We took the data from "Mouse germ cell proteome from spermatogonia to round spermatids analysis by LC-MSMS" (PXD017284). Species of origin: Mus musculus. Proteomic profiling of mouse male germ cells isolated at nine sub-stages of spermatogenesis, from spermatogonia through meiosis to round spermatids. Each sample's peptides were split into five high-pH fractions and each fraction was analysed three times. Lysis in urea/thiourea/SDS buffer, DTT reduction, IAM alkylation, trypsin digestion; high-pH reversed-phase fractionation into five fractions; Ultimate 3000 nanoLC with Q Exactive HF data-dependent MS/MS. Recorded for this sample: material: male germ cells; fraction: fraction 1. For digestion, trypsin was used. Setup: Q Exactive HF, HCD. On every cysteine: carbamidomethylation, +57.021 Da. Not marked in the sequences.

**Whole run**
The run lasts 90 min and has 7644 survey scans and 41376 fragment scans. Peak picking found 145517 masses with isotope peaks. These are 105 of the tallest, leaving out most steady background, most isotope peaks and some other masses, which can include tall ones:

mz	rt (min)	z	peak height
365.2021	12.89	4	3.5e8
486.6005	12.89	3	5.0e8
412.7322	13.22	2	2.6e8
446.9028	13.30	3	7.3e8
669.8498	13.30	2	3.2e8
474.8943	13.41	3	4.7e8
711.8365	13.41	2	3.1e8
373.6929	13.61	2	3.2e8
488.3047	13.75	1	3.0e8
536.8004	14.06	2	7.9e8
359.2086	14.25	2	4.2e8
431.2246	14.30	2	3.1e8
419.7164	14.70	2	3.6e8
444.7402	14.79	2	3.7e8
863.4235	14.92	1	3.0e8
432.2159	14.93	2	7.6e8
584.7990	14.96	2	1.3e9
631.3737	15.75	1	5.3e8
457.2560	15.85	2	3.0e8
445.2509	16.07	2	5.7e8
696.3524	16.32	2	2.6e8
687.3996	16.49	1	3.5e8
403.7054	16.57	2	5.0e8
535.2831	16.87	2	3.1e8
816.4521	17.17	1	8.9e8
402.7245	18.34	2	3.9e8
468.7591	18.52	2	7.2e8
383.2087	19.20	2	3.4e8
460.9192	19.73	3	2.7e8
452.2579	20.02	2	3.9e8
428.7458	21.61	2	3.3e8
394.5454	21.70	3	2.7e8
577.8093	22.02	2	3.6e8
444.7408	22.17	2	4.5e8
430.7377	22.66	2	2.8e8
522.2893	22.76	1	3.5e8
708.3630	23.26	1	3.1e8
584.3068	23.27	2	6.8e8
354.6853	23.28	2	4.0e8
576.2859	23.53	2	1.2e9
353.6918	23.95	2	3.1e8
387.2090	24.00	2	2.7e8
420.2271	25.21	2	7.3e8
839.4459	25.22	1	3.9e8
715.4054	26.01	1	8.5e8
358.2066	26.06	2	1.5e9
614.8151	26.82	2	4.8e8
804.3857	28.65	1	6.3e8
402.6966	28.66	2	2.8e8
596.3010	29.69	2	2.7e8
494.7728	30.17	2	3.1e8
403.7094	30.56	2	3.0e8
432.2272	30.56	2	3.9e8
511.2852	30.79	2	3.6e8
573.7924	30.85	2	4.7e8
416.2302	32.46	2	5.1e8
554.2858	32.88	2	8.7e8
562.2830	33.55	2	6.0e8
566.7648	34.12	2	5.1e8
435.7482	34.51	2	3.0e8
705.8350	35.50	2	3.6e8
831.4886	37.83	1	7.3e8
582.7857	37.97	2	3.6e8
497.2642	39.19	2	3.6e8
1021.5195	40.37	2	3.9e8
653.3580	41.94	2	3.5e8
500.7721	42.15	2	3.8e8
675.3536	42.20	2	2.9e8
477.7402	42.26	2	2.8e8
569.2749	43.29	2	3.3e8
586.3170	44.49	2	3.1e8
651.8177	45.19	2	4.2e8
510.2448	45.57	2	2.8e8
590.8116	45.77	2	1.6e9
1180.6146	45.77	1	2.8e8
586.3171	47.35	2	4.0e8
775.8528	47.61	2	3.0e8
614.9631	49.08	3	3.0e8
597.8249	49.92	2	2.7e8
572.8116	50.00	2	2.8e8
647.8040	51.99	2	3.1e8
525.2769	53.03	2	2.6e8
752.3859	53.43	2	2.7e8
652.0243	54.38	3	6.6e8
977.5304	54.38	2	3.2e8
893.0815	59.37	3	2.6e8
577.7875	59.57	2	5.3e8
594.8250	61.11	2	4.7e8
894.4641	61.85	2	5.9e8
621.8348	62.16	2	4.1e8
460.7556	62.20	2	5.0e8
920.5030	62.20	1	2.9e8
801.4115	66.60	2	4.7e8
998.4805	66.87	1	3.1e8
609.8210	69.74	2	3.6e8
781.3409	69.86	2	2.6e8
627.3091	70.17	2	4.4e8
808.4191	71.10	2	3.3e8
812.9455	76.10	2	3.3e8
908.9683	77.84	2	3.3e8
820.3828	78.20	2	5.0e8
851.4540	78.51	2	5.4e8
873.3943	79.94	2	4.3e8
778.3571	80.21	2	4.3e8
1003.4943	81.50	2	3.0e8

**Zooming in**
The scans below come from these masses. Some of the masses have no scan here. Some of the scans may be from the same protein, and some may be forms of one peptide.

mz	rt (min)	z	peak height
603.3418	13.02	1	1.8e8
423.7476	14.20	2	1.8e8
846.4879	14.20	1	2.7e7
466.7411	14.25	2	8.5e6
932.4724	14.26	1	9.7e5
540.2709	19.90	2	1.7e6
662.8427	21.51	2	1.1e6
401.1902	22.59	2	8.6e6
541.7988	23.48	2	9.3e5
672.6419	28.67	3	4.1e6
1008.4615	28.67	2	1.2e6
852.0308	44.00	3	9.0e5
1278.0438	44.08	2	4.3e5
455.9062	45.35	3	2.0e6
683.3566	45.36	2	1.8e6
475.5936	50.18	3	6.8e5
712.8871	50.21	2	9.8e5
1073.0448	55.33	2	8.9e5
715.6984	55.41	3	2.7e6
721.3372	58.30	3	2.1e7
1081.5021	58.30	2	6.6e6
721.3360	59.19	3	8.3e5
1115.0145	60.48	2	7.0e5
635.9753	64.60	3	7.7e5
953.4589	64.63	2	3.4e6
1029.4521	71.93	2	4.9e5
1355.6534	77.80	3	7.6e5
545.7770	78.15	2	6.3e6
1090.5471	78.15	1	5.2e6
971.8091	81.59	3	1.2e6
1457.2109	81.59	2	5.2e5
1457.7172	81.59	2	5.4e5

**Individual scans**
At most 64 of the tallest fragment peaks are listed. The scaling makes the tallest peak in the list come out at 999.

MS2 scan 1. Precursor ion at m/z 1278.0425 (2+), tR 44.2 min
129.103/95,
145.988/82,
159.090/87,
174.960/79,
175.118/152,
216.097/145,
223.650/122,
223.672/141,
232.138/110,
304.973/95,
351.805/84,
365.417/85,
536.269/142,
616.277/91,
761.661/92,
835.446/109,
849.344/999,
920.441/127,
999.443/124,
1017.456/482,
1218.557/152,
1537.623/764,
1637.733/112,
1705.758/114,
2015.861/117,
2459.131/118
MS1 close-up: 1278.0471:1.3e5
Labelled peaks: y1 at 175.118 | y2 at 232.138 | y8 at 849.344 | y14 at 1537.623 | y18 at 2015.861 | b2 at 216.097 | b9 at 1017.456 | b15 at 1705.758 | b9-H2O at 999.443
Possible sequences:
* SQVSHTDYVPSFNQDPSSCGEGR at M+1 [fairly high]
Source protein: U5 small nuclear ribonucleoprotein TSSC4 (Tssc4, Q9JHE7)

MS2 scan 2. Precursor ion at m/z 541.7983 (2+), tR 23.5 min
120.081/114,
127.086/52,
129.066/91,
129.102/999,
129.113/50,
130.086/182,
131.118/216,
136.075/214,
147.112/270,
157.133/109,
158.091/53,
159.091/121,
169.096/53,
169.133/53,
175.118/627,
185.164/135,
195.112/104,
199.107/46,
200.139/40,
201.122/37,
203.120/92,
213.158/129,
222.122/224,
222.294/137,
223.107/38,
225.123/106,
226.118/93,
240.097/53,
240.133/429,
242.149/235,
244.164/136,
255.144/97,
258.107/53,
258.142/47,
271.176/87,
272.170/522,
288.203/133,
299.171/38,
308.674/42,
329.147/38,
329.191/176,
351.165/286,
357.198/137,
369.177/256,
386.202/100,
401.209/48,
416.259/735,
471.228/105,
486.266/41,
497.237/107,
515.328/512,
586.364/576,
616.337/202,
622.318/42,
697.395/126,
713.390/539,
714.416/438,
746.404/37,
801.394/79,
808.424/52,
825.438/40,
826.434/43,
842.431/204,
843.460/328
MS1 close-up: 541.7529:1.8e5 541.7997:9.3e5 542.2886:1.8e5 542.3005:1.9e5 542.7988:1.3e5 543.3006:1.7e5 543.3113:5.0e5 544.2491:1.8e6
Labelled peaks: y1 at 175.118 | y2 at 288.203 | y4 at 416.259 | y5 at 515.328 | y6 at 586.364 | y7 at 714.416 | y8 at 843.460 | b2 at 240.133 | b3 at 369.177 | b4 at 497.237 | y1-NH3 at 158.091 | y2-NH3 at 271.176 | y7-NH3 at 697.395 | y8-NH3 at 826.434 | b2-H2O at 222.122 | b2-NH3 at 223.107 | b3-H2O at 351.165 | internal-GA at 129.066 | internal-EQ-H2O at 240.097 | internal-GAI at 242.149 | internal-EQ at 258.107 | internal-KE at 258.142 | internal-QAV at 299.171 | internal-KEQ at 386.202 | imm(R) at 129.113
Possible sequences:
* (pyro)-QKEQAVGAIR [high]
Source protein: UPF0488 protein C8orf33 homolog (Q3U6N9)

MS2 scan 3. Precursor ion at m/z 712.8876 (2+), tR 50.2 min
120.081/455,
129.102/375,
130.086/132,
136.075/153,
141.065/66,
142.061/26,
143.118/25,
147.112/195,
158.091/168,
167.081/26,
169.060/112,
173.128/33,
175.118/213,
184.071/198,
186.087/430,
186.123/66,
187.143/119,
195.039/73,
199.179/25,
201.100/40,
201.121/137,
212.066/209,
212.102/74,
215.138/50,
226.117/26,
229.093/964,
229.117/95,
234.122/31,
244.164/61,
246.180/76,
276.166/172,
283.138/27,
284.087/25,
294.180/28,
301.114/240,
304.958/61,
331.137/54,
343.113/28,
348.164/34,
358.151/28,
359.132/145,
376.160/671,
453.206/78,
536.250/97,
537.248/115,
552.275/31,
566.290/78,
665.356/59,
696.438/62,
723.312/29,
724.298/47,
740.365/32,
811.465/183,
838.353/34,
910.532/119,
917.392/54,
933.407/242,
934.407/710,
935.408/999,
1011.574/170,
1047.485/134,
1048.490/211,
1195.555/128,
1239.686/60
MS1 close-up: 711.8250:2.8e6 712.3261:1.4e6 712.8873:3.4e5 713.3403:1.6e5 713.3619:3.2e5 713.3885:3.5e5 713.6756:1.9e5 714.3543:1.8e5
Labelled peaks: y1 at 147.112 | y2 at 246.180 | y6 at 696.438 | y7 at 811.465 | y8 at 910.532 | y9 at 1011.574 | y11 at 1239.686 | b2 at 186.087 | b3 at 301.114 | y1-H2O at 129.102 | y1-NH3 at 130.086 | b2-NH3 at 169.060 | b3-NH3 at 284.087 | a2 at 158.091 | internal-N(deam)SHL at 453.206
Possible sequences:
* NADLTVN(deam)SHLIVK [high]
Source protein: Protein SON (Son, Q9QX47)

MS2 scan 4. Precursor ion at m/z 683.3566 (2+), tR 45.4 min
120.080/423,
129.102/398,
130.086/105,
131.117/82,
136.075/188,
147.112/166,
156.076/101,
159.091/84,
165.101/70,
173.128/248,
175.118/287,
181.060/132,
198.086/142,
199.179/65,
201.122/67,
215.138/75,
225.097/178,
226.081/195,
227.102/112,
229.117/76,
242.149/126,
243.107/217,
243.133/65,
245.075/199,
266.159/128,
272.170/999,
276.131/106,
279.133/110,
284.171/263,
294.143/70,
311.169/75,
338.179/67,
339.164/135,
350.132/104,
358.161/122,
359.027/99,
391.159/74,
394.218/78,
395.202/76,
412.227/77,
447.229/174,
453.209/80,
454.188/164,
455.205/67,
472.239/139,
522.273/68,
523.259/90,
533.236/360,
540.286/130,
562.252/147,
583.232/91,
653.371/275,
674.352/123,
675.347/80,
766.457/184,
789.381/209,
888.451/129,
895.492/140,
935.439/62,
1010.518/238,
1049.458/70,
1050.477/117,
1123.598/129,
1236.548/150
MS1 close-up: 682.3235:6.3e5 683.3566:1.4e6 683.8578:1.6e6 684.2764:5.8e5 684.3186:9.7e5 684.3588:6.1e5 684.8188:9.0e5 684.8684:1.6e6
Labelled peaks: y1 at 147.112 | y2 at 284.171 | y3 at 412.227 | y4 at 540.286 | y5 at 653.371 | y6 at 766.457 | y7 at 895.492 | y8 at 1010.518 | y9 at 1123.598 | b2 at 243.107 | y1-H2O at 129.102 | y1-NH3 at 130.086 | y2-H2O at 266.159 | y3-H2O at 394.218 | y3-NH3 at 395.202 | y4-H2O at 522.273 | y4-NH3 at 523.259 | b2-H2O at 225.097 | b2-NH3 at 226.081 | b3-H2O at 338.179 | b3-NH3 at 339.164 | b4-H2O at 453.209 | b4-NH3 at 454.188 | b5-NH3 at 583.232 | prec-H2O²⁺ at 674.352 | internal-LDE at 358.161
Possible sequences:
* QNLDEILQQHK [high]
Source protein: Nuclear receptor corepressor 2 (Ncor2, Q9WU42)

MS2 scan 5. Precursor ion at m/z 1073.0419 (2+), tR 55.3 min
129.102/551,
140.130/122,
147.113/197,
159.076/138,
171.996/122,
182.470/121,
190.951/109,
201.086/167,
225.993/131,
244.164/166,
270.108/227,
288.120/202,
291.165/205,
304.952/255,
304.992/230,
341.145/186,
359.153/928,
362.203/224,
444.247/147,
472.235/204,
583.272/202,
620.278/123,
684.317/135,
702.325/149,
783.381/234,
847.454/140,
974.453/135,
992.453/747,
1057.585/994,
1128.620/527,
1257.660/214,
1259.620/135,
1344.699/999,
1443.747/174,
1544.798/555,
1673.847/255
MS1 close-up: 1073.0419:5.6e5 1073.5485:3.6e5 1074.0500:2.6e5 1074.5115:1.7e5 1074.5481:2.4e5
Labelled peaks: y1 at 147.113 | y3 at 291.165 | y4 at 362.203 | y6 at 620.278 | y8 at 847.454 | y10 at 1057.585 | y11 at 1128.620 | y12 at 1257.660 | y13 at 1344.699 | y14 at 1443.747 | y15 at 1544.798 | y16 at 1673.847 | b2 at 159.076 | b3 at 288.120 | b4 at 359.153 | b5 at 472.235 | b7 at 702.325 | y1-H2O at 129.102 | b3-H2O at 270.108 | b4-H2O at 341.145 | b6-H2O at 583.272 | b7-H2O at 684.317 | b8-H2O at 783.381 | internal-EA at 201.086
Possible sequences:
* GTEAIETVSEAPLKVEEAGSK [high]
Source protein: Nuclear receptor corepressor 2 (Ncor2, Q9WU42)

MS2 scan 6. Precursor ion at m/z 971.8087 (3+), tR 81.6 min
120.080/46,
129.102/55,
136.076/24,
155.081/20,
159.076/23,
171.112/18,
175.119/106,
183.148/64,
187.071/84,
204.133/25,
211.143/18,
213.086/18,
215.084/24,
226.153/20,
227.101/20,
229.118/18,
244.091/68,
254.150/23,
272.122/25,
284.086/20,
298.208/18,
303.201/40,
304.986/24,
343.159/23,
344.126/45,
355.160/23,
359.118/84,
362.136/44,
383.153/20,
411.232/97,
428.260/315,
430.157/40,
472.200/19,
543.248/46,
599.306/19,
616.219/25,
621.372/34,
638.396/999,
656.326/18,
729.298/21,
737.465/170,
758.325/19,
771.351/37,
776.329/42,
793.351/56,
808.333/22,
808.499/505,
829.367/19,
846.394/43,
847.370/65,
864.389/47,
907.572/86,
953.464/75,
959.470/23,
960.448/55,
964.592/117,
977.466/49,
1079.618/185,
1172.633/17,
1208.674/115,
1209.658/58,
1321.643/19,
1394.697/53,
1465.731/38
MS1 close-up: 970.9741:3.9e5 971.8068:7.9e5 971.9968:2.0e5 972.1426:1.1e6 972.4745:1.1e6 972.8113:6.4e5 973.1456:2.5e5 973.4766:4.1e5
Labelled peaks: y1 at 175.119 | y4 at 428.260 | y6 at 638.396 | y7 at 737.465 | y8 at 808.499 | y9 at 907.572 | y10 at 964.592 | y11 at 1079.618 | b3 at 362.136 | b7 at 793.351 | b8 at 864.389 | b9 at 977.466 | y4-NH3 at 411.232 | y6-NH3 at 621.372 | b2-H2O at 215.084 | b3-H2O at 344.126 | b7-NH3 at 776.329 | b8-NH3 at 847.370 | b9-H2O at 959.470 | b9-NH3 at 960.448 | internal-PG at 155.081 | internal-DA-CO at 159.076 | internal-VA at 171.112 | internal-PL-CO at 183.148 | internal-DA at 187.071 | internal-PL at 211.143 | internal-ID at 229.118 | internal-DQ at 244.091 | internal-PGV at 254.150 | internal-N(deam)GV at 272.122 | internal-N(deam)GVA at 343.159 | internal-DQD at 359.118 | internal-DQDA at 430.157 | internal-IDQD at 472.200 | imm(F) at 120.080
Possible sequences:
* MTEFGNLALIDQDAGEEN(deam)GVAVPLPGVR [fairly high]
Source protein: Periodic tryptophan protein 2 homolog (Pwp2, Q8BU03)

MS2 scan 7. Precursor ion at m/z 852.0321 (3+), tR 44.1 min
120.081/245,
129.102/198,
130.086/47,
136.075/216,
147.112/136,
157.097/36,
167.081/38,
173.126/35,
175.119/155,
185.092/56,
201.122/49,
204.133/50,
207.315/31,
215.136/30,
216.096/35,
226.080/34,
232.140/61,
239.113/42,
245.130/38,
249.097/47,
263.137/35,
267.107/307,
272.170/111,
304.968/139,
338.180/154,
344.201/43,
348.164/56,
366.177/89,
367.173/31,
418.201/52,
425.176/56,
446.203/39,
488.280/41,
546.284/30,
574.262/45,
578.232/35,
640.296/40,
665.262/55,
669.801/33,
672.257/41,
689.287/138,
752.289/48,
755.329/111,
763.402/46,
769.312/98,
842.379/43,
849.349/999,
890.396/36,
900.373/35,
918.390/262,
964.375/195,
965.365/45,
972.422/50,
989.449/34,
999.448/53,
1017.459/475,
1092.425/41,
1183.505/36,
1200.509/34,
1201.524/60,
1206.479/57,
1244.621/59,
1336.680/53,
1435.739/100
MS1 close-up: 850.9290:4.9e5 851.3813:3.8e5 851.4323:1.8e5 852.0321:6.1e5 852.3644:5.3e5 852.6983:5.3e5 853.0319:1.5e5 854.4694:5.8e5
Labelled peaks: y1 at 175.119 | y2 at 232.140 | y4 at 418.201 | y5 at 578.232 | y6 at 665.262 | y7 at 752.289 | y8 at 849.349 | y8²⁺ at 425.176 | y9 at 964.375 | y10 at 1092.425 | y11 at 1206.479 | y14²⁺ at 769.312 | y16²⁺ at 900.373 | b2 at 216.096 | b6 at 640.296 | b7 at 755.329 | b8 at 918.390 | b9 at 1017.459 | b11 at 1201.524 | b9-H2O at 999.448 | a8 at 890.396 | internal-PS-CO at 157.097 | internal-PS-H2O at 167.081 | internal-PS at 185.092 | internal-HT at 239.113 | internal-YV at 263.137 | internal-PSFN at 446.203 | internal-PSFNQ at 574.262 | internal-PSFNQD at 689.287 | imm(F) at 120.081 | imm(Y) at 136.075
Possible sequences:
* SQVSHTDYVPSFNQDPSSCGEGR [high]
Source protein: U5 small nuclear ribonucleoprotein TSSC4 (Tssc4, Q9JHE7)

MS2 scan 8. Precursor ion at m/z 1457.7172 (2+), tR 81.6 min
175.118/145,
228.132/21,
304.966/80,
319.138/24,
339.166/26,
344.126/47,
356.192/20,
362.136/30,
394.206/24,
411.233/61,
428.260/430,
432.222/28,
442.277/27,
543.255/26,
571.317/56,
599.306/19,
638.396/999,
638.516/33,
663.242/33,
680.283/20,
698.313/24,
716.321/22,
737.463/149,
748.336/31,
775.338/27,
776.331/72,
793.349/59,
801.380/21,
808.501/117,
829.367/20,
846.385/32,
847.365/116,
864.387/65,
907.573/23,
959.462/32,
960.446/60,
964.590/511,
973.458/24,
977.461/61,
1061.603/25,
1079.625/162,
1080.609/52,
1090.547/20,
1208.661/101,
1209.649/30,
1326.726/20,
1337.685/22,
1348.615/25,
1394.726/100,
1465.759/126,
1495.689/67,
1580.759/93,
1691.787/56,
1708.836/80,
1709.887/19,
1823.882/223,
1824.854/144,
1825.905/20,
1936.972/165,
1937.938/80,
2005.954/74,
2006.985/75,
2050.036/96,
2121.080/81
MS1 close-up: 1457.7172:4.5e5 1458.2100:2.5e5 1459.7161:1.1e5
Labelled peaks: y1 at 175.118 | y4 at 428.260 | y6 at 638.396 | y7 at 737.463 | y8 at 808.501 | y9 at 907.573 | y10 at 964.590 | y11 at 1079.625 | y12 at 1208.661 | y13 at 1337.685 | y14 at 1394.726 | y15 at 1465.759 | y17 at 1708.836 | y18 at 1823.882 | y19 at 1936.972 | y20 at 2050.036 | y21 at 2121.080 | b3 at 362.136 | b6 at 680.283 | b7 at 793.349 | b8 at 864.387 | b9 at 977.461 | b10 at 1090.547 | y4-NH3 at 411.233 | b3-H2O at 344.126 | b6-NH3 at 663.242 | b7-H2O at 775.338 | b7-NH3 at 776.331 | b8-H2O at 846.385 | b8-NH3 at 847.365 | b9-H2O at 959.462 | b9-NH3 at 960.446 | internal-NL at 228.132 | internal-FGN at 319.138 | internal-GNLA at 356.192 | internal-FGNL at 432.222
Possible sequences:
* MTEFGNLALIDQDAGEEN(deam)GVAVPLPGVR at M+1 [fairly high]
Source protein: Periodic tryptophan protein 2 homolog (Pwp2, Q8BU03)

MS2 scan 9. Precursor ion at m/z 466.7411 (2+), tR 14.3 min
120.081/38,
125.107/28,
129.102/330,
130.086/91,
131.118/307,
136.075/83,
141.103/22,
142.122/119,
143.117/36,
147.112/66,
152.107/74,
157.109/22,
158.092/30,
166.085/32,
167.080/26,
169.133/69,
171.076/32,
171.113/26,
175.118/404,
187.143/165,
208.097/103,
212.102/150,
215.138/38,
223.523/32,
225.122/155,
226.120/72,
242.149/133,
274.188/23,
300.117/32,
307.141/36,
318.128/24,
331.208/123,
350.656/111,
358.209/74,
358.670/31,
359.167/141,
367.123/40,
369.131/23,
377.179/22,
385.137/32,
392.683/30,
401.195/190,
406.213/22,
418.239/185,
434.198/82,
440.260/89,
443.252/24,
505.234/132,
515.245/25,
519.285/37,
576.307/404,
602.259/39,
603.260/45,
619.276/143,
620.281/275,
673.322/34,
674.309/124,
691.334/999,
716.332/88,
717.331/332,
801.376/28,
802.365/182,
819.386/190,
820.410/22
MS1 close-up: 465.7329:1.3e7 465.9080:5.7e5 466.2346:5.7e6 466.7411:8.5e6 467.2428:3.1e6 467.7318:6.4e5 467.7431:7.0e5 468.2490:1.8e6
Labelled peaks: y1 at 175.118 | y2 at 274.188 | y3 at 331.208 | y4 at 418.239 | y5 at 519.285 | y6 at 576.307 | y7 at 691.334 | y8 at 819.386 | b2 at 242.149 | b5 at 515.245 | y1-H2O at 157.109 | y1-NH3 at 158.092 | y7-H2O at 673.322 | y7-NH3 at 674.309 | y8-H2O at 801.376 | y8-NH3 at 802.365 | y8-H2O²⁺ at 401.195 | b2-NH3 at 225.122
Possible sequences:
* IQN(deam)GTSGVR [high]
Source protein: Heterogeneous nuclear ribonucleoprotein H2 (Hnrnph2, P70333)

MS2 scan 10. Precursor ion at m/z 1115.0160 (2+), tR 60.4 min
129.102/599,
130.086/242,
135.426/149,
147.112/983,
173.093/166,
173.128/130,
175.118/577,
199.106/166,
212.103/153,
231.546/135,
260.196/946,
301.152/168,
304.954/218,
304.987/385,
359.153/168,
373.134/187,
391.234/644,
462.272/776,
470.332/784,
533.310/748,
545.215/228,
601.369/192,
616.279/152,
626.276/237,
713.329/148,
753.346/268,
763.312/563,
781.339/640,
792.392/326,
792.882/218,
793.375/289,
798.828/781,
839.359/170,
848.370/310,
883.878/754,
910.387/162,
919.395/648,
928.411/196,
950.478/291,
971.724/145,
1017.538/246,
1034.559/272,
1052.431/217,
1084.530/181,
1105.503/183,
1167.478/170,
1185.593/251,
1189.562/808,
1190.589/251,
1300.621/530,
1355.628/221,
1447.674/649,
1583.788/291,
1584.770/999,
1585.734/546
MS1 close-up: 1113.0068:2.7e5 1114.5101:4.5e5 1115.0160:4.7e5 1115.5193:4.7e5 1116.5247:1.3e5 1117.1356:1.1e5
Labelled peaks: y1 at 147.112 | y2 at 260.196 | y3 at 391.234 | y4 at 462.272 | y5 at 533.310 | y10 at 1084.530 | y11 at 1185.593 | y12 at 1300.621 | y13 at 1447.674 | y14 at 1584.770 | y14²⁺ at 792.882 | b2 at 173.093 | b4 at 359.153 | b6 at 545.215 | b8 at 781.339 | b9 at 928.411 | b14²⁺ at 763.312 | b15²⁺ at 798.828 | b16²⁺ at 848.370 | b17²⁺ at 883.878 | b18²⁺ at 919.395 | y1-H2O at 129.102 | y1-NH3 at 130.086 | b3-H2O at 212.103 | b7-H2O at 626.276 | b9-H2O at 910.387 | b16-H2O²⁺ at 839.359 | a8 at 753.346 | prec-H2O²⁺ at 1105.503 | internal-GEAD at 373.134
Possible sequences:
* ATGEADVHFDTHEDAVAAMLK at M+1 [high]
Source protein: G-rich sequence factor 1 (Grsf1, Q8C5Q4)

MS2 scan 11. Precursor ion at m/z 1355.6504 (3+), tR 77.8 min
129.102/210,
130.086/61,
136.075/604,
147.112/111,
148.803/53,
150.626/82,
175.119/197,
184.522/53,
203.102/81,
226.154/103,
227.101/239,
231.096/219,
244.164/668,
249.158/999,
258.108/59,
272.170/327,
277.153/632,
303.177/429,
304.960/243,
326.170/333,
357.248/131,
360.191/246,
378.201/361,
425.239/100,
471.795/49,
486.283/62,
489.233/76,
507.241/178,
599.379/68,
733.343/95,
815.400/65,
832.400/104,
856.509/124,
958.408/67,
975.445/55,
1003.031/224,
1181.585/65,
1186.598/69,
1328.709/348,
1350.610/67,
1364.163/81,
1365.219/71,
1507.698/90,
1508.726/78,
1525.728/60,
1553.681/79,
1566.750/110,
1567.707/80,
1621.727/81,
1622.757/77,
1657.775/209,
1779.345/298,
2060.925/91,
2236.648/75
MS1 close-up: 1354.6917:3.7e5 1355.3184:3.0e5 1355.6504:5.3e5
Labelled peaks: y1 at 147.112 | y2 at 244.164 | y3 at 357.248 | y4 at 486.283 | y5 at 599.379 | y7 at 856.509 | y20²⁺ at 1181.585 | y23²⁺ at 1364.163 | y26²⁺ at 1566.750 | b2 at 277.153 | b3 at 378.201 | b4 at 507.241 | b6 at 733.343 | b7 at 832.400 | y1-H2O at 129.102 | y1-NH3 at 130.086 | y2-H2O at 226.154 | b3-H2O at 360.191 | b4-H2O at 489.233 | a2 at 249.158 | internal-TE-CO at 203.102 | internal-EP at 227.101 | internal-TE at 231.096 | internal-PEV at 326.170 | internal-PEVV at 425.239 | imm(Y) at 136.075
Possible sequences:
* YITEPEVVFEEHEVNEDIRPMTAFESDKEIELPK at M+2 [fairly high]
Source protein: G-rich sequence factor 1 (Grsf1, Q8C5Q4)

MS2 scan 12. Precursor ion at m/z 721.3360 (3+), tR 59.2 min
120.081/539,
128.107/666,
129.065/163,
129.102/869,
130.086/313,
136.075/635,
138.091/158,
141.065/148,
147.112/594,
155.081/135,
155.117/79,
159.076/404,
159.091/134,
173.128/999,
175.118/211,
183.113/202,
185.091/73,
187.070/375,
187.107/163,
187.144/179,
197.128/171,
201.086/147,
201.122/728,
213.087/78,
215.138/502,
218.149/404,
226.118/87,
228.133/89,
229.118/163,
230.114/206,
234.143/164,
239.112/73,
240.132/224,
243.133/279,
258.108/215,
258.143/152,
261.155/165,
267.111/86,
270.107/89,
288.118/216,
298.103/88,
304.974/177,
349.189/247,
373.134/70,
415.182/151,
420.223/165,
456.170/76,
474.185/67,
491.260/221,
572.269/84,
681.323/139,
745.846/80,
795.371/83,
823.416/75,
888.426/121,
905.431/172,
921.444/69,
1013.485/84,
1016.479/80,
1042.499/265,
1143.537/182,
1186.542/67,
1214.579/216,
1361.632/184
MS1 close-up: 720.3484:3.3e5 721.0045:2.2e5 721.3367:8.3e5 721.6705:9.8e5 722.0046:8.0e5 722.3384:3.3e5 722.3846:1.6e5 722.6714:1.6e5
Labelled peaks: y1 at 147.112 | y2 at 218.149 | y3 at 349.189 | y4 at 420.223 | y5 at 491.260 | y9 at 905.431 | y10 at 1042.499 | y11 at 1143.537 | y11²⁺ at 572.269 | y12 at 1214.579 | y13 at 1361.632 | y13²⁺ at 681.323 | y14²⁺ at 745.846 | y15²⁺ at 795.371 | b2 at 201.122 | b3 at 258.143 | y1-H2O at 129.102 | y1-NH3 at 130.086 | b2-H2O at 183.113 | b3-H2O at 240.132 | a2 at 173.128 | internal-TG-H2O at 141.065 | internal-TG at 159.076 | internal-GE at 187.070 | internal-EA at 201.086 | internal-VE at 229.118 | internal-TH at 239.112 | internal-GEA at 258.108 | internal-TGE-H2O at 270.107 | internal-TGE at 288.118 | internal-GEAD at 373.134 | internal-EADV at 415.182 | imm(F) at 120.081
Possible sequences:
* VTGEADVEFATHEDAVAAMAK [high]
Source protein: Heterogeneous nuclear ribonucleoprotein H2 (Hnrnph2, P70333)

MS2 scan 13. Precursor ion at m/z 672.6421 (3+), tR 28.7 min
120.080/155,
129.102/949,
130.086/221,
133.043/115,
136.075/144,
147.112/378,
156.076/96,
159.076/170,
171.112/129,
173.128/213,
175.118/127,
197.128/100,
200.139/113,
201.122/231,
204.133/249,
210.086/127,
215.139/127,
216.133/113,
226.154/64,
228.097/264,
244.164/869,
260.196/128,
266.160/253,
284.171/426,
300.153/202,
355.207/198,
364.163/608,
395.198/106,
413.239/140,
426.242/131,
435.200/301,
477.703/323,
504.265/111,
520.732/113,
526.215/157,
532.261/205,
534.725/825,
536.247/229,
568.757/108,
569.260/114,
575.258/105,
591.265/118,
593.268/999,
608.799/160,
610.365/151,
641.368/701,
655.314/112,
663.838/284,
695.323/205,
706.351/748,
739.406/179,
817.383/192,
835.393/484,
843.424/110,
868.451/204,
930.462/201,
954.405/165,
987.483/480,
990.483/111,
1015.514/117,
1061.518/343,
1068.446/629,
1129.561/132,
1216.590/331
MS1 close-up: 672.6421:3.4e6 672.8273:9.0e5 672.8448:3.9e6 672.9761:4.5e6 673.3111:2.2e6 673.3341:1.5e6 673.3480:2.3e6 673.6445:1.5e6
Labelled peaks: y1 at 147.112 | y2 at 204.133 | y3 at 364.163 | y4 at 435.200 | y5 at 536.247 | y6 at 593.268 | y7 at 706.351 | y8 at 835.393 | b2 at 159.076 | b4 at 395.198 | b5 at 532.261 | b6 at 695.323 | b9 at 954.405 | b9²⁺ at 477.703 | b10 at 1068.446 | b10²⁺ at 534.725 | b11²⁺ at 591.265 | y1-H2O at 129.102 | y1-NH3 at 130.086 | y6-H2O at 575.258 | y8-H2O at 817.383 | y9-H2O at 930.462 | b10-NH3²⁺ at 526.215 | a5 at 504.265 | internal-LG at 171.112 | internal-ELG at 300.153 | internal-IELG at 413.239 | imm(C(cam)) at 133.043 | imm(Y) at 136.075
Possible sequences:
* TGVHHYSGN(deam)NIELGTACGK [fairly high]
Source protein: Large ribosomal subunit protein eL30 (Rpl30, P62889)

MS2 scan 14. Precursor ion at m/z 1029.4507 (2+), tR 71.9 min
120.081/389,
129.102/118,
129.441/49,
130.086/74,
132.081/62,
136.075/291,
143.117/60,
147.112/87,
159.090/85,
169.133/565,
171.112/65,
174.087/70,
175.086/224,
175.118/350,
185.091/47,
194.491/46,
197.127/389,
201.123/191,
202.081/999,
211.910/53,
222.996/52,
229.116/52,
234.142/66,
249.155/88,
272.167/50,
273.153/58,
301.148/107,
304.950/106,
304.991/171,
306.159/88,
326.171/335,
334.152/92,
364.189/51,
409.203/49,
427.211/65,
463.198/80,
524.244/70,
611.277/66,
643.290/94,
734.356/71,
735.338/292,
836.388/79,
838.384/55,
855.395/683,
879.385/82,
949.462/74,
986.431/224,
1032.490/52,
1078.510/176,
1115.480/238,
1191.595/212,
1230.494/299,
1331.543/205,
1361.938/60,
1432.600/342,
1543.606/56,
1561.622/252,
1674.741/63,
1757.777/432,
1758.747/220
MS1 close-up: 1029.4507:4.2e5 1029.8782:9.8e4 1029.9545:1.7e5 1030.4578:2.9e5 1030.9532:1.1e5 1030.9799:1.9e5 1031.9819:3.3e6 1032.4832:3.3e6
Labelled peaks: y1 at 175.118 | y4 at 524.244 | y5 at 611.277 | y7 at 855.395 | y8 at 986.431 | y9 at 1115.480 | y10 at 1230.494 | y11 at 1331.543 | y12 at 1432.600 | y13 at 1561.622 | y15 at 1757.777 | y15²⁺ at 879.385 | b2 at 202.081 | b3 at 301.148 | y7-NH3 at 838.384 | y13-H2O at 1543.606 | a2 at 174.087 | a3 at 273.153 | internal-VP-CO at 169.133 | internal-VP at 197.127 | internal-VE-CO at 201.123 | internal-VE at 229.116 | internal-PVE at 326.171 | internal-MPFS at 463.198 | internal-PVETTD at 643.290 | imm(F) at 120.081
Possible sequences:
* SNVPVETTDEMPFSFSDR [high]
Source protein: Mucosa-associated lymphoid tissue lymphoma translocation protein 1 homolog (Malt1, Q2TBA3)

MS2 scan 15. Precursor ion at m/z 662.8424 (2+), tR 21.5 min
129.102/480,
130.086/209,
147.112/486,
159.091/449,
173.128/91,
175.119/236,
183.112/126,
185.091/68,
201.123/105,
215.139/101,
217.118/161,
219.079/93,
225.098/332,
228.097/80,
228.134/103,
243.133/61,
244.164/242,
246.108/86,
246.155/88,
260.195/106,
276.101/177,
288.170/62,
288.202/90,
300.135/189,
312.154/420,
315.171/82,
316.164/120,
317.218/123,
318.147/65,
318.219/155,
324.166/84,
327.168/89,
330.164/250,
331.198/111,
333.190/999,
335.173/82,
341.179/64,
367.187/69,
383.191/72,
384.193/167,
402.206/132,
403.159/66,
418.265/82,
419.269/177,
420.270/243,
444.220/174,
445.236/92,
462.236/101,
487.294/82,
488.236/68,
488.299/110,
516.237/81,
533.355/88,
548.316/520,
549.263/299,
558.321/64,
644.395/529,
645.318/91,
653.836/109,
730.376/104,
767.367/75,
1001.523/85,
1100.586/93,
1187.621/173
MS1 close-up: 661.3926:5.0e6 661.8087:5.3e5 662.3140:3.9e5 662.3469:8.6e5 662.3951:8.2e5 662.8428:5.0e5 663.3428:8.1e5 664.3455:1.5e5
Labelled peaks: y1 at 147.112 | y2 at 244.164 | y3 at 331.198 | y4 at 445.236 | y5 at 558.321 | y9 at 1001.523 | y10 at 1100.586 | y11 at 1187.621 | b2 at 225.098 | b3 at 324.166 | b7 at 767.367 | b7²⁺ at 384.193 | y1-H2O at 129.102 | y1-NH3 at 130.086 | prec-H2O²⁺ at 653.836
Possible sequences:
* HSVTNEVINSPK [high]
Source protein: N-acetyltransferase ESCO1 (Esco1, Q69Z69)

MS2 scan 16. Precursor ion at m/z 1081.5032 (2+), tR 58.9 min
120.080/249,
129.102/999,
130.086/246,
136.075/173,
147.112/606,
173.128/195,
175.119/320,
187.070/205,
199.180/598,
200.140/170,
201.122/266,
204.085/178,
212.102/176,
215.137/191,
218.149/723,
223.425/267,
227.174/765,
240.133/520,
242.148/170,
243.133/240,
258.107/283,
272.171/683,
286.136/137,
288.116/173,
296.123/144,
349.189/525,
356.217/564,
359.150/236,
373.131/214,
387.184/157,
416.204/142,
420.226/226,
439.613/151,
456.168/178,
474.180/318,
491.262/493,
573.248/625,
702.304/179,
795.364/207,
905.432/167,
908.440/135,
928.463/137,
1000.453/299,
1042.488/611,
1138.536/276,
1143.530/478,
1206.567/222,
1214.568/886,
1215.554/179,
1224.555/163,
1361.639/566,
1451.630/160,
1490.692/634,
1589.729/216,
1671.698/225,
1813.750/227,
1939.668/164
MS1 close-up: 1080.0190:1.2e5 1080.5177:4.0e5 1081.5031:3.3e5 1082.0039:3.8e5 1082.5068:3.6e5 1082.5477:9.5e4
Same neutral mass as scan 12, at another charge and at about the same time. The peaks in common include that scan's y3, y4, y5, y9, y10, y11, y12 and y13.
Labelled peaks: y1 at 147.112 | y2 at 218.149 | y3 at 349.189 | y4 at 420.226 | y5 at 491.262 | y9 at 905.432 | y10 at 1042.488 | y11 at 1143.530 | y12 at 1214.568 | y13 at 1361.639 | y14 at 1490.692 | b2 at 201.122 | b4 at 387.184 | b6 at 573.248 | y1-H2O at 129.102 | y1-NH3 at 130.086 | y2-H2O at 200.140 | b3-H2O at 240.133 | a2 at 173.128 | internal-GE at 187.070 | internal-AVA at 242.148 | internal-GEA at 258.107 | internal-ADV at 286.136 | internal-TGE at 288.116 | internal-GEAD at 373.131 | imm(F) at 120.080
Possible sequences:
* VTGEADVEFATHEDAVAAMAK [high]
Source protein: Heterogeneous nuclear ribonucleoprotein H2 (Hnrnph2, P70333)

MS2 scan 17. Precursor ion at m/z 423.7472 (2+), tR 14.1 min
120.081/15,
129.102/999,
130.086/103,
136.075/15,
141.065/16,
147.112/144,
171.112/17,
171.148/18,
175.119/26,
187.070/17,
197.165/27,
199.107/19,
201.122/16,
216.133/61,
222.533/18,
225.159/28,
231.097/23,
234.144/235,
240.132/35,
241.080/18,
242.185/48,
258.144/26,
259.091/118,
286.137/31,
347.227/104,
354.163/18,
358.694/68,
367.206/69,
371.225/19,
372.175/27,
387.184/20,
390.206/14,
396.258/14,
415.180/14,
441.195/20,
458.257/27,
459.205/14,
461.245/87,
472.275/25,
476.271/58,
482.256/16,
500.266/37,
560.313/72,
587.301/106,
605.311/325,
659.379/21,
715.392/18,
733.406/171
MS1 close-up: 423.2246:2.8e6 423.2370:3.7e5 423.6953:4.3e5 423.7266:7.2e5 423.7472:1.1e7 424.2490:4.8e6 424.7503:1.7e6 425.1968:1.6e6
Labelled peaks: y1 at 147.112 | y2 at 234.144 | y3 at 347.227 | y4 at 476.271 | y5 at 605.311 | y6 at 733.406 | y6²⁺ at 367.206 | b2 at 242.185 | b3 at 371.225 | b4 at 500.266 | y1-H2O at 129.102 | y1-NH3 at 130.086 | y2-H2O at 216.133 | y4-H2O at 458.257 | y5-H2O at 587.301 | y6-H2O at 715.392 | y6-NH3²⁺ at 358.694 | b2-NH3 at 225.159 | b4-H2O at 482.256 | a4 at 472.275 | internal-IS at 201.122 | internal-EE-CO at 231.097 | internal-KE-H2O at 240.132 | internal-EE-H2O at 241.080 | internal-KE at 258.144 | internal-EE at 259.091 | internal-EEI-H2O at 354.163 | internal-EEI at 372.175 | internal-KEE at 387.184 | internal-EEIS at 459.205
Possible sequences:
* LKEEISK [fairly high]

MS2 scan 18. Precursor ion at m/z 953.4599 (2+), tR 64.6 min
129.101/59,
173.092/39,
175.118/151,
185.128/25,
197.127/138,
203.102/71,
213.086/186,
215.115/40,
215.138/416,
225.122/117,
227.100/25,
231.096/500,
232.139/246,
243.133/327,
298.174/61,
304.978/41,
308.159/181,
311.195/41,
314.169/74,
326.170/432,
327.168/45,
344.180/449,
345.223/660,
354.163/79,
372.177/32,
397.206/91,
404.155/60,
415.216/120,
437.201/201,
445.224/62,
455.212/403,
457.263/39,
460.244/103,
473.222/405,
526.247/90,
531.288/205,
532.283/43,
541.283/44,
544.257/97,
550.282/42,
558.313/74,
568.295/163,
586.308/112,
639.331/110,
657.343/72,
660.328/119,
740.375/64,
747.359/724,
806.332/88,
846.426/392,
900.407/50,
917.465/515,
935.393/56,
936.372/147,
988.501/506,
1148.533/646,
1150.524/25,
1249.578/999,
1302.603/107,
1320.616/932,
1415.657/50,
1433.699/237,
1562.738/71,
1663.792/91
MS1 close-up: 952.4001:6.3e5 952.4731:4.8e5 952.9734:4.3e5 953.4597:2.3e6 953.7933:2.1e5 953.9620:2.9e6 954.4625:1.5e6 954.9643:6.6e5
Labelled peaks: y1 at 175.118 | y2 at 232.139 | y3 at 345.223 | y4 at 460.244 | y5 at 531.288 | y6 at 660.328 | y7 at 747.359 | y8 at 846.426 | y9 at 917.465 | y10 at 988.501 | y11 at 1148.533 | y12 at 1249.578 | y13 at 1320.616 | y14 at 1433.699 | y15 at 1562.738 | y16 at 1663.792 | b2 at 243.133 | b3 at 344.180 | b4 at 473.222 | b5 at 586.308 | b6 at 657.343 | y2-NH3 at 215.115 | y13-H2O at 1302.603 | b2-H2O at 225.122 | b3-H2O at 326.170 | b4-H2O at 455.212 | b5-H2O at 568.295 | b6-H2O at 639.331 | b7-H2O at 740.375 | b8-H2O at 900.407 | a2 at 215.138 | a4 at 445.224 | a5 at 558.313 | internal-AT at 173.092 | internal-LA at 185.128 | internal-TE-CO at 203.102 | internal-TE-H2O at 213.086 | internal-TE at 231.096 | internal-ELA at 314.169 | internal-ATCA at 404.155 | internal-TELA at 415.216 | internal-ITEL at 457.263
Possible sequences:
* EITELATCAAVSEADIGR [high]
Source protein: Protein SON (Son, Q9QX47)

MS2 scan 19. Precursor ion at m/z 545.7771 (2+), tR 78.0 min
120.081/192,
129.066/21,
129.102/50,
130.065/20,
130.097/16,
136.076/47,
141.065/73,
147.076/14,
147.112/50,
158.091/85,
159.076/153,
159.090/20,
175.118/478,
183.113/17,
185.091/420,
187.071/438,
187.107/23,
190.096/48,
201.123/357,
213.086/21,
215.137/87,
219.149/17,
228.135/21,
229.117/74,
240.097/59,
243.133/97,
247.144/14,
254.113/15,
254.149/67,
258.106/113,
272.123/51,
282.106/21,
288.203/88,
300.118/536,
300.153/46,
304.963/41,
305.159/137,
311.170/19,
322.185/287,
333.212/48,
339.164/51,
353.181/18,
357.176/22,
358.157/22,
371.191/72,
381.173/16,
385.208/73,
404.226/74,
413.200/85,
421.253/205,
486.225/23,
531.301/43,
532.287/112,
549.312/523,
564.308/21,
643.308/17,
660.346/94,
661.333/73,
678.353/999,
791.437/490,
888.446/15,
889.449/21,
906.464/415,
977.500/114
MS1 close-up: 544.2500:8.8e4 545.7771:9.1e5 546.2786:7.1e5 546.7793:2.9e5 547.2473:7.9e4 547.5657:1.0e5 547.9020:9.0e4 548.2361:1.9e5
Labelled peaks: y1 at 175.118 | y2 at 322.185 | y3 at 421.253 | y4 at 549.312 | y5 at 678.353 | y6 at 791.437 | y7 at 906.464 | y8 at 977.500 | b2 at 185.091 | b3 at 300.118 | b4 at 413.200 | y1-NH3 at 158.091 | y2-NH3 at 305.159 | y3-NH3 at 404.226 | y4-H2O at 531.301 | y4-NH3 at 532.287 | y5-H2O at 660.346 | y5-NH3 at 661.333 | y7-H2O at 888.446 | b3-H2O at 282.106 | a3 at 272.123 | a4 at 385.208 | internal-AD-CO at 159.076 | internal-AD at 187.071 | internal-DI-CO at 201.123 | internal-IE-CO at 215.137 | internal-VF-CO at 219.149 | internal-QV at 228.135 | internal-DI at 229.117 | internal-EQ-H2O at 240.097 | internal-IE at 243.133 | internal-VF at 247.144 | internal-EQ at 258.106 | internal-ADI at 300.153 | internal-EQV-H2O at 339.164 | internal-IEQ-H2O at 353.181 | internal-EQV at 357.176 | internal-DIE at 358.157 | internal-IEQ at 371.191 | imm(F) at 120.081
Possible sequences:
* (ac)-AADIEQVFR [high]
Source protein: Protein SON (Son, Q9QX47)

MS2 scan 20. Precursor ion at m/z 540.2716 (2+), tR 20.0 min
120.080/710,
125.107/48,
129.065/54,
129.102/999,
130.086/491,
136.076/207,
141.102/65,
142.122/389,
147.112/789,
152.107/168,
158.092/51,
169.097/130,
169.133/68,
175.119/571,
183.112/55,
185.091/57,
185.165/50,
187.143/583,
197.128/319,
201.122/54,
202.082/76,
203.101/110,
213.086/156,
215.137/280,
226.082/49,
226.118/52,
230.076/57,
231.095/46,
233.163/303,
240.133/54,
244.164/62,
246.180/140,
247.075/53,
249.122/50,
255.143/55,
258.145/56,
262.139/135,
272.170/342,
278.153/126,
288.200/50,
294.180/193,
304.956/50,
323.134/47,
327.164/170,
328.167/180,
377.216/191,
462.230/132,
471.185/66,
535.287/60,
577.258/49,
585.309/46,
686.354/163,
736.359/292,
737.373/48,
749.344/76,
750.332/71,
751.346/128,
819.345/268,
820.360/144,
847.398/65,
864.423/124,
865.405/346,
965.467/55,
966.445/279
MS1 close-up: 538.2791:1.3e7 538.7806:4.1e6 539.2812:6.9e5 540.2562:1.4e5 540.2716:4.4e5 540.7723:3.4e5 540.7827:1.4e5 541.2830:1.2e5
Labelled peaks: y1 at 147.112 | y2 at 246.180 | y3 at 377.216 | y5 at 535.287 | y7 at 736.359 | y8 at 865.405 | y9 at 966.445 | b2 at 215.137 | y1-H2O at 129.102 | y1-NH3 at 130.086 | y8-H2O at 847.398 | b2-H2O at 197.128 | a2 at 187.143
Possible sequences:
* LTESNSAMVK [high]
Source protein: Nuclear receptor corepressor 2 (Ncor2, Q9WU42)

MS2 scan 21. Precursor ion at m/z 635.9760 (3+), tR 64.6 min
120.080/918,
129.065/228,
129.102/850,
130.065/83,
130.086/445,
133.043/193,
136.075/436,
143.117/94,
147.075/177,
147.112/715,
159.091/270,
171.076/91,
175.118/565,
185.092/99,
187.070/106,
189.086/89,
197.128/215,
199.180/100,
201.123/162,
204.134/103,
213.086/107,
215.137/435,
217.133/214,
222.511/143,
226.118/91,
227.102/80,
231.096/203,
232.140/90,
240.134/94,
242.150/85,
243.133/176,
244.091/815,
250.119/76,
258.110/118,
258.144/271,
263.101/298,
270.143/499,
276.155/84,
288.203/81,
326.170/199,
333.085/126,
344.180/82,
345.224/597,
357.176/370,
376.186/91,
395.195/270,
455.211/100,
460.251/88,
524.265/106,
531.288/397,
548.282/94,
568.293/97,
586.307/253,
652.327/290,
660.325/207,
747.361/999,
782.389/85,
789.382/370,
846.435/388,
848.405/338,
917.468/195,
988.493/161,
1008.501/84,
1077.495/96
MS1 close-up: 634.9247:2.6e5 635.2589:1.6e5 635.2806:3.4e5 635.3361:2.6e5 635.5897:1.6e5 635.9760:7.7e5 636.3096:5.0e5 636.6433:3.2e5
The same neutral mass as scan 18, in a different charge state and at about the same time. Recurring here: that scan's y3, y4, y5, y6, y7, y8, y9 and y10.
Labelled peaks: y1 at 175.118 | y2 at 232.140 | y3 at 345.224 | y4 at 460.251 | y5 at 531.288 | y6 at 660.325 | y7 at 747.361 | y8 at 846.435 | y9 at 917.468 | y10 at 988.493 | b2 at 243.133 | b3 at 344.180 | b5 at 586.307 | b3-H2O at 326.170 | b4-H2O at 455.211 | b5-H2O at 568.293 | a2 at 215.137 | internal-AVS-H2O at 240.134 | internal-AAV at 242.150 | internal-AVS at 258.144 | internal-ADIG at 357.176 | imm(C(cam)) at 133.043
Possible sequences:
* EITELATCAAVSEADIGR [high]
Source protein: Protein SON (Son, Q9QX47)

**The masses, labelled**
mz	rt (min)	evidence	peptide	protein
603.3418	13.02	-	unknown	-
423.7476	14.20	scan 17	LKEEISK	-
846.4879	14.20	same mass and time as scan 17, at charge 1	LKEEISK	-
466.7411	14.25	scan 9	IQN(deam)GTSGVR	Hnrnph2
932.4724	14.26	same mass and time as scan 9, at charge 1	IQN(deam)GTSGVR	Hnrnph2
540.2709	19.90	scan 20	LTESNSAMVK	Ncor2
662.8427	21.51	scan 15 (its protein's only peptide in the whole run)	HSVTNEVINSPK	Esco1 (rests on one peptide)
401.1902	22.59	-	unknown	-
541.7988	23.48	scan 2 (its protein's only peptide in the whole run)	(pyro)-QKEQAVGAIR	UPF0488 protein C8orf33 homolog (Q3U6N9) (rests on one peptide)
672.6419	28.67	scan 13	TGVHHYSGN(deam)NIELGTACGK	Rpl30
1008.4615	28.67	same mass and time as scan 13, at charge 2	TGVHHYSGN(deam)NIELGTACGK	Rpl30
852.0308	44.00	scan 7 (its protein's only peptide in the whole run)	SQVSHTDYVPSFNQDPSSCGEGR	Tssc4 (rests on one peptide)
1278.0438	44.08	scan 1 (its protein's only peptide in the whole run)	SQVSHTDYVPSFNQDPSSCGEGR at M+1	Tssc4 (rests on one peptide)
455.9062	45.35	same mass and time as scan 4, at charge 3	QNLDEILQQHK	Ncor2
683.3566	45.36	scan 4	QNLDEILQQHK	Ncor2
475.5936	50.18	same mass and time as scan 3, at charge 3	NADLTVN(deam)SHLIVK	Son
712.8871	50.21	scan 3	NADLTVN(deam)SHLIVK	Son
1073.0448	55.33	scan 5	GTEAIETVSEAPLKVEEAGSK	Ncor2
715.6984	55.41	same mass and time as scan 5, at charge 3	GTEAIETVSEAPLKVEEAGSK	Ncor2
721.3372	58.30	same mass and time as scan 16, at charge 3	VTGEADVEFATHEDAVAAMAK	Hnrnph2
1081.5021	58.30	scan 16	VTGEADVEFATHEDAVAAMAK	Hnrnph2
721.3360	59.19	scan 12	VTGEADVEFATHEDAVAAMAK	Hnrnph2
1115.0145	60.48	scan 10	ATGEADVHFDTHEDAVAAMLK at M+1	Grsf1
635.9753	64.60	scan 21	EITELATCAAVSEADIGR	Son
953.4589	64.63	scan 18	EITELATCAAVSEADIGR	Son
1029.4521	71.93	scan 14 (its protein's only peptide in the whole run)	SNVPVETTDEMPFSFSDR	Malt1 (rests on one peptide)
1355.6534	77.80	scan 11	YITEPEVVFEEHEVNEDIRPMTAFESDKEIELPK at M+2	Grsf1
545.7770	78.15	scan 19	(ac)-AADIEQVFR	Son
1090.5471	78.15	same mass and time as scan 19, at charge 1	(ac)-AADIEQVFR	Son
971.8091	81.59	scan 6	MTEFGNLALIDQDAGEEN(deam)GVAVPLPGVR	Pwp2
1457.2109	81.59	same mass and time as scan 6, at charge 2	MTEFGNLALIDQDAGEEN(deam)GVAVPLPGVR	Pwp2
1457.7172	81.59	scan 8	MTEFGNLALIDQDAGEEN(deam)GVAVPLPGVR at M+1	Pwp2

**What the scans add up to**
- Scans 3, 18, 19 and 21: 3 peptides of Protein SON (Son, Q9QX47). These scans cover residues 2-10, 1560-1572 and 1603-1620 of its 2444 residues.
- Scans 4, 5 and 20: 3 peptides of Nuclear receptor corepressor 2 (Ncor2, Q9WU42). These scans cover residues 656-666, 879-899 and 2229-2238 of its 2472 residues.
- Scans 9, 12 and 16: 2 peptides of Heterogeneous nuclear ribonucleoprotein H2 (Hnrnph2, P70333). These scans cover residues 36-44 and 327-347 of its 449 residues.
- Scans 10 and 11: 2 peptides of G-rich sequence factor 1 (Grsf1, Q8C5Q4). These scans cover residues 348-381 and 438-458 of its 479 residues.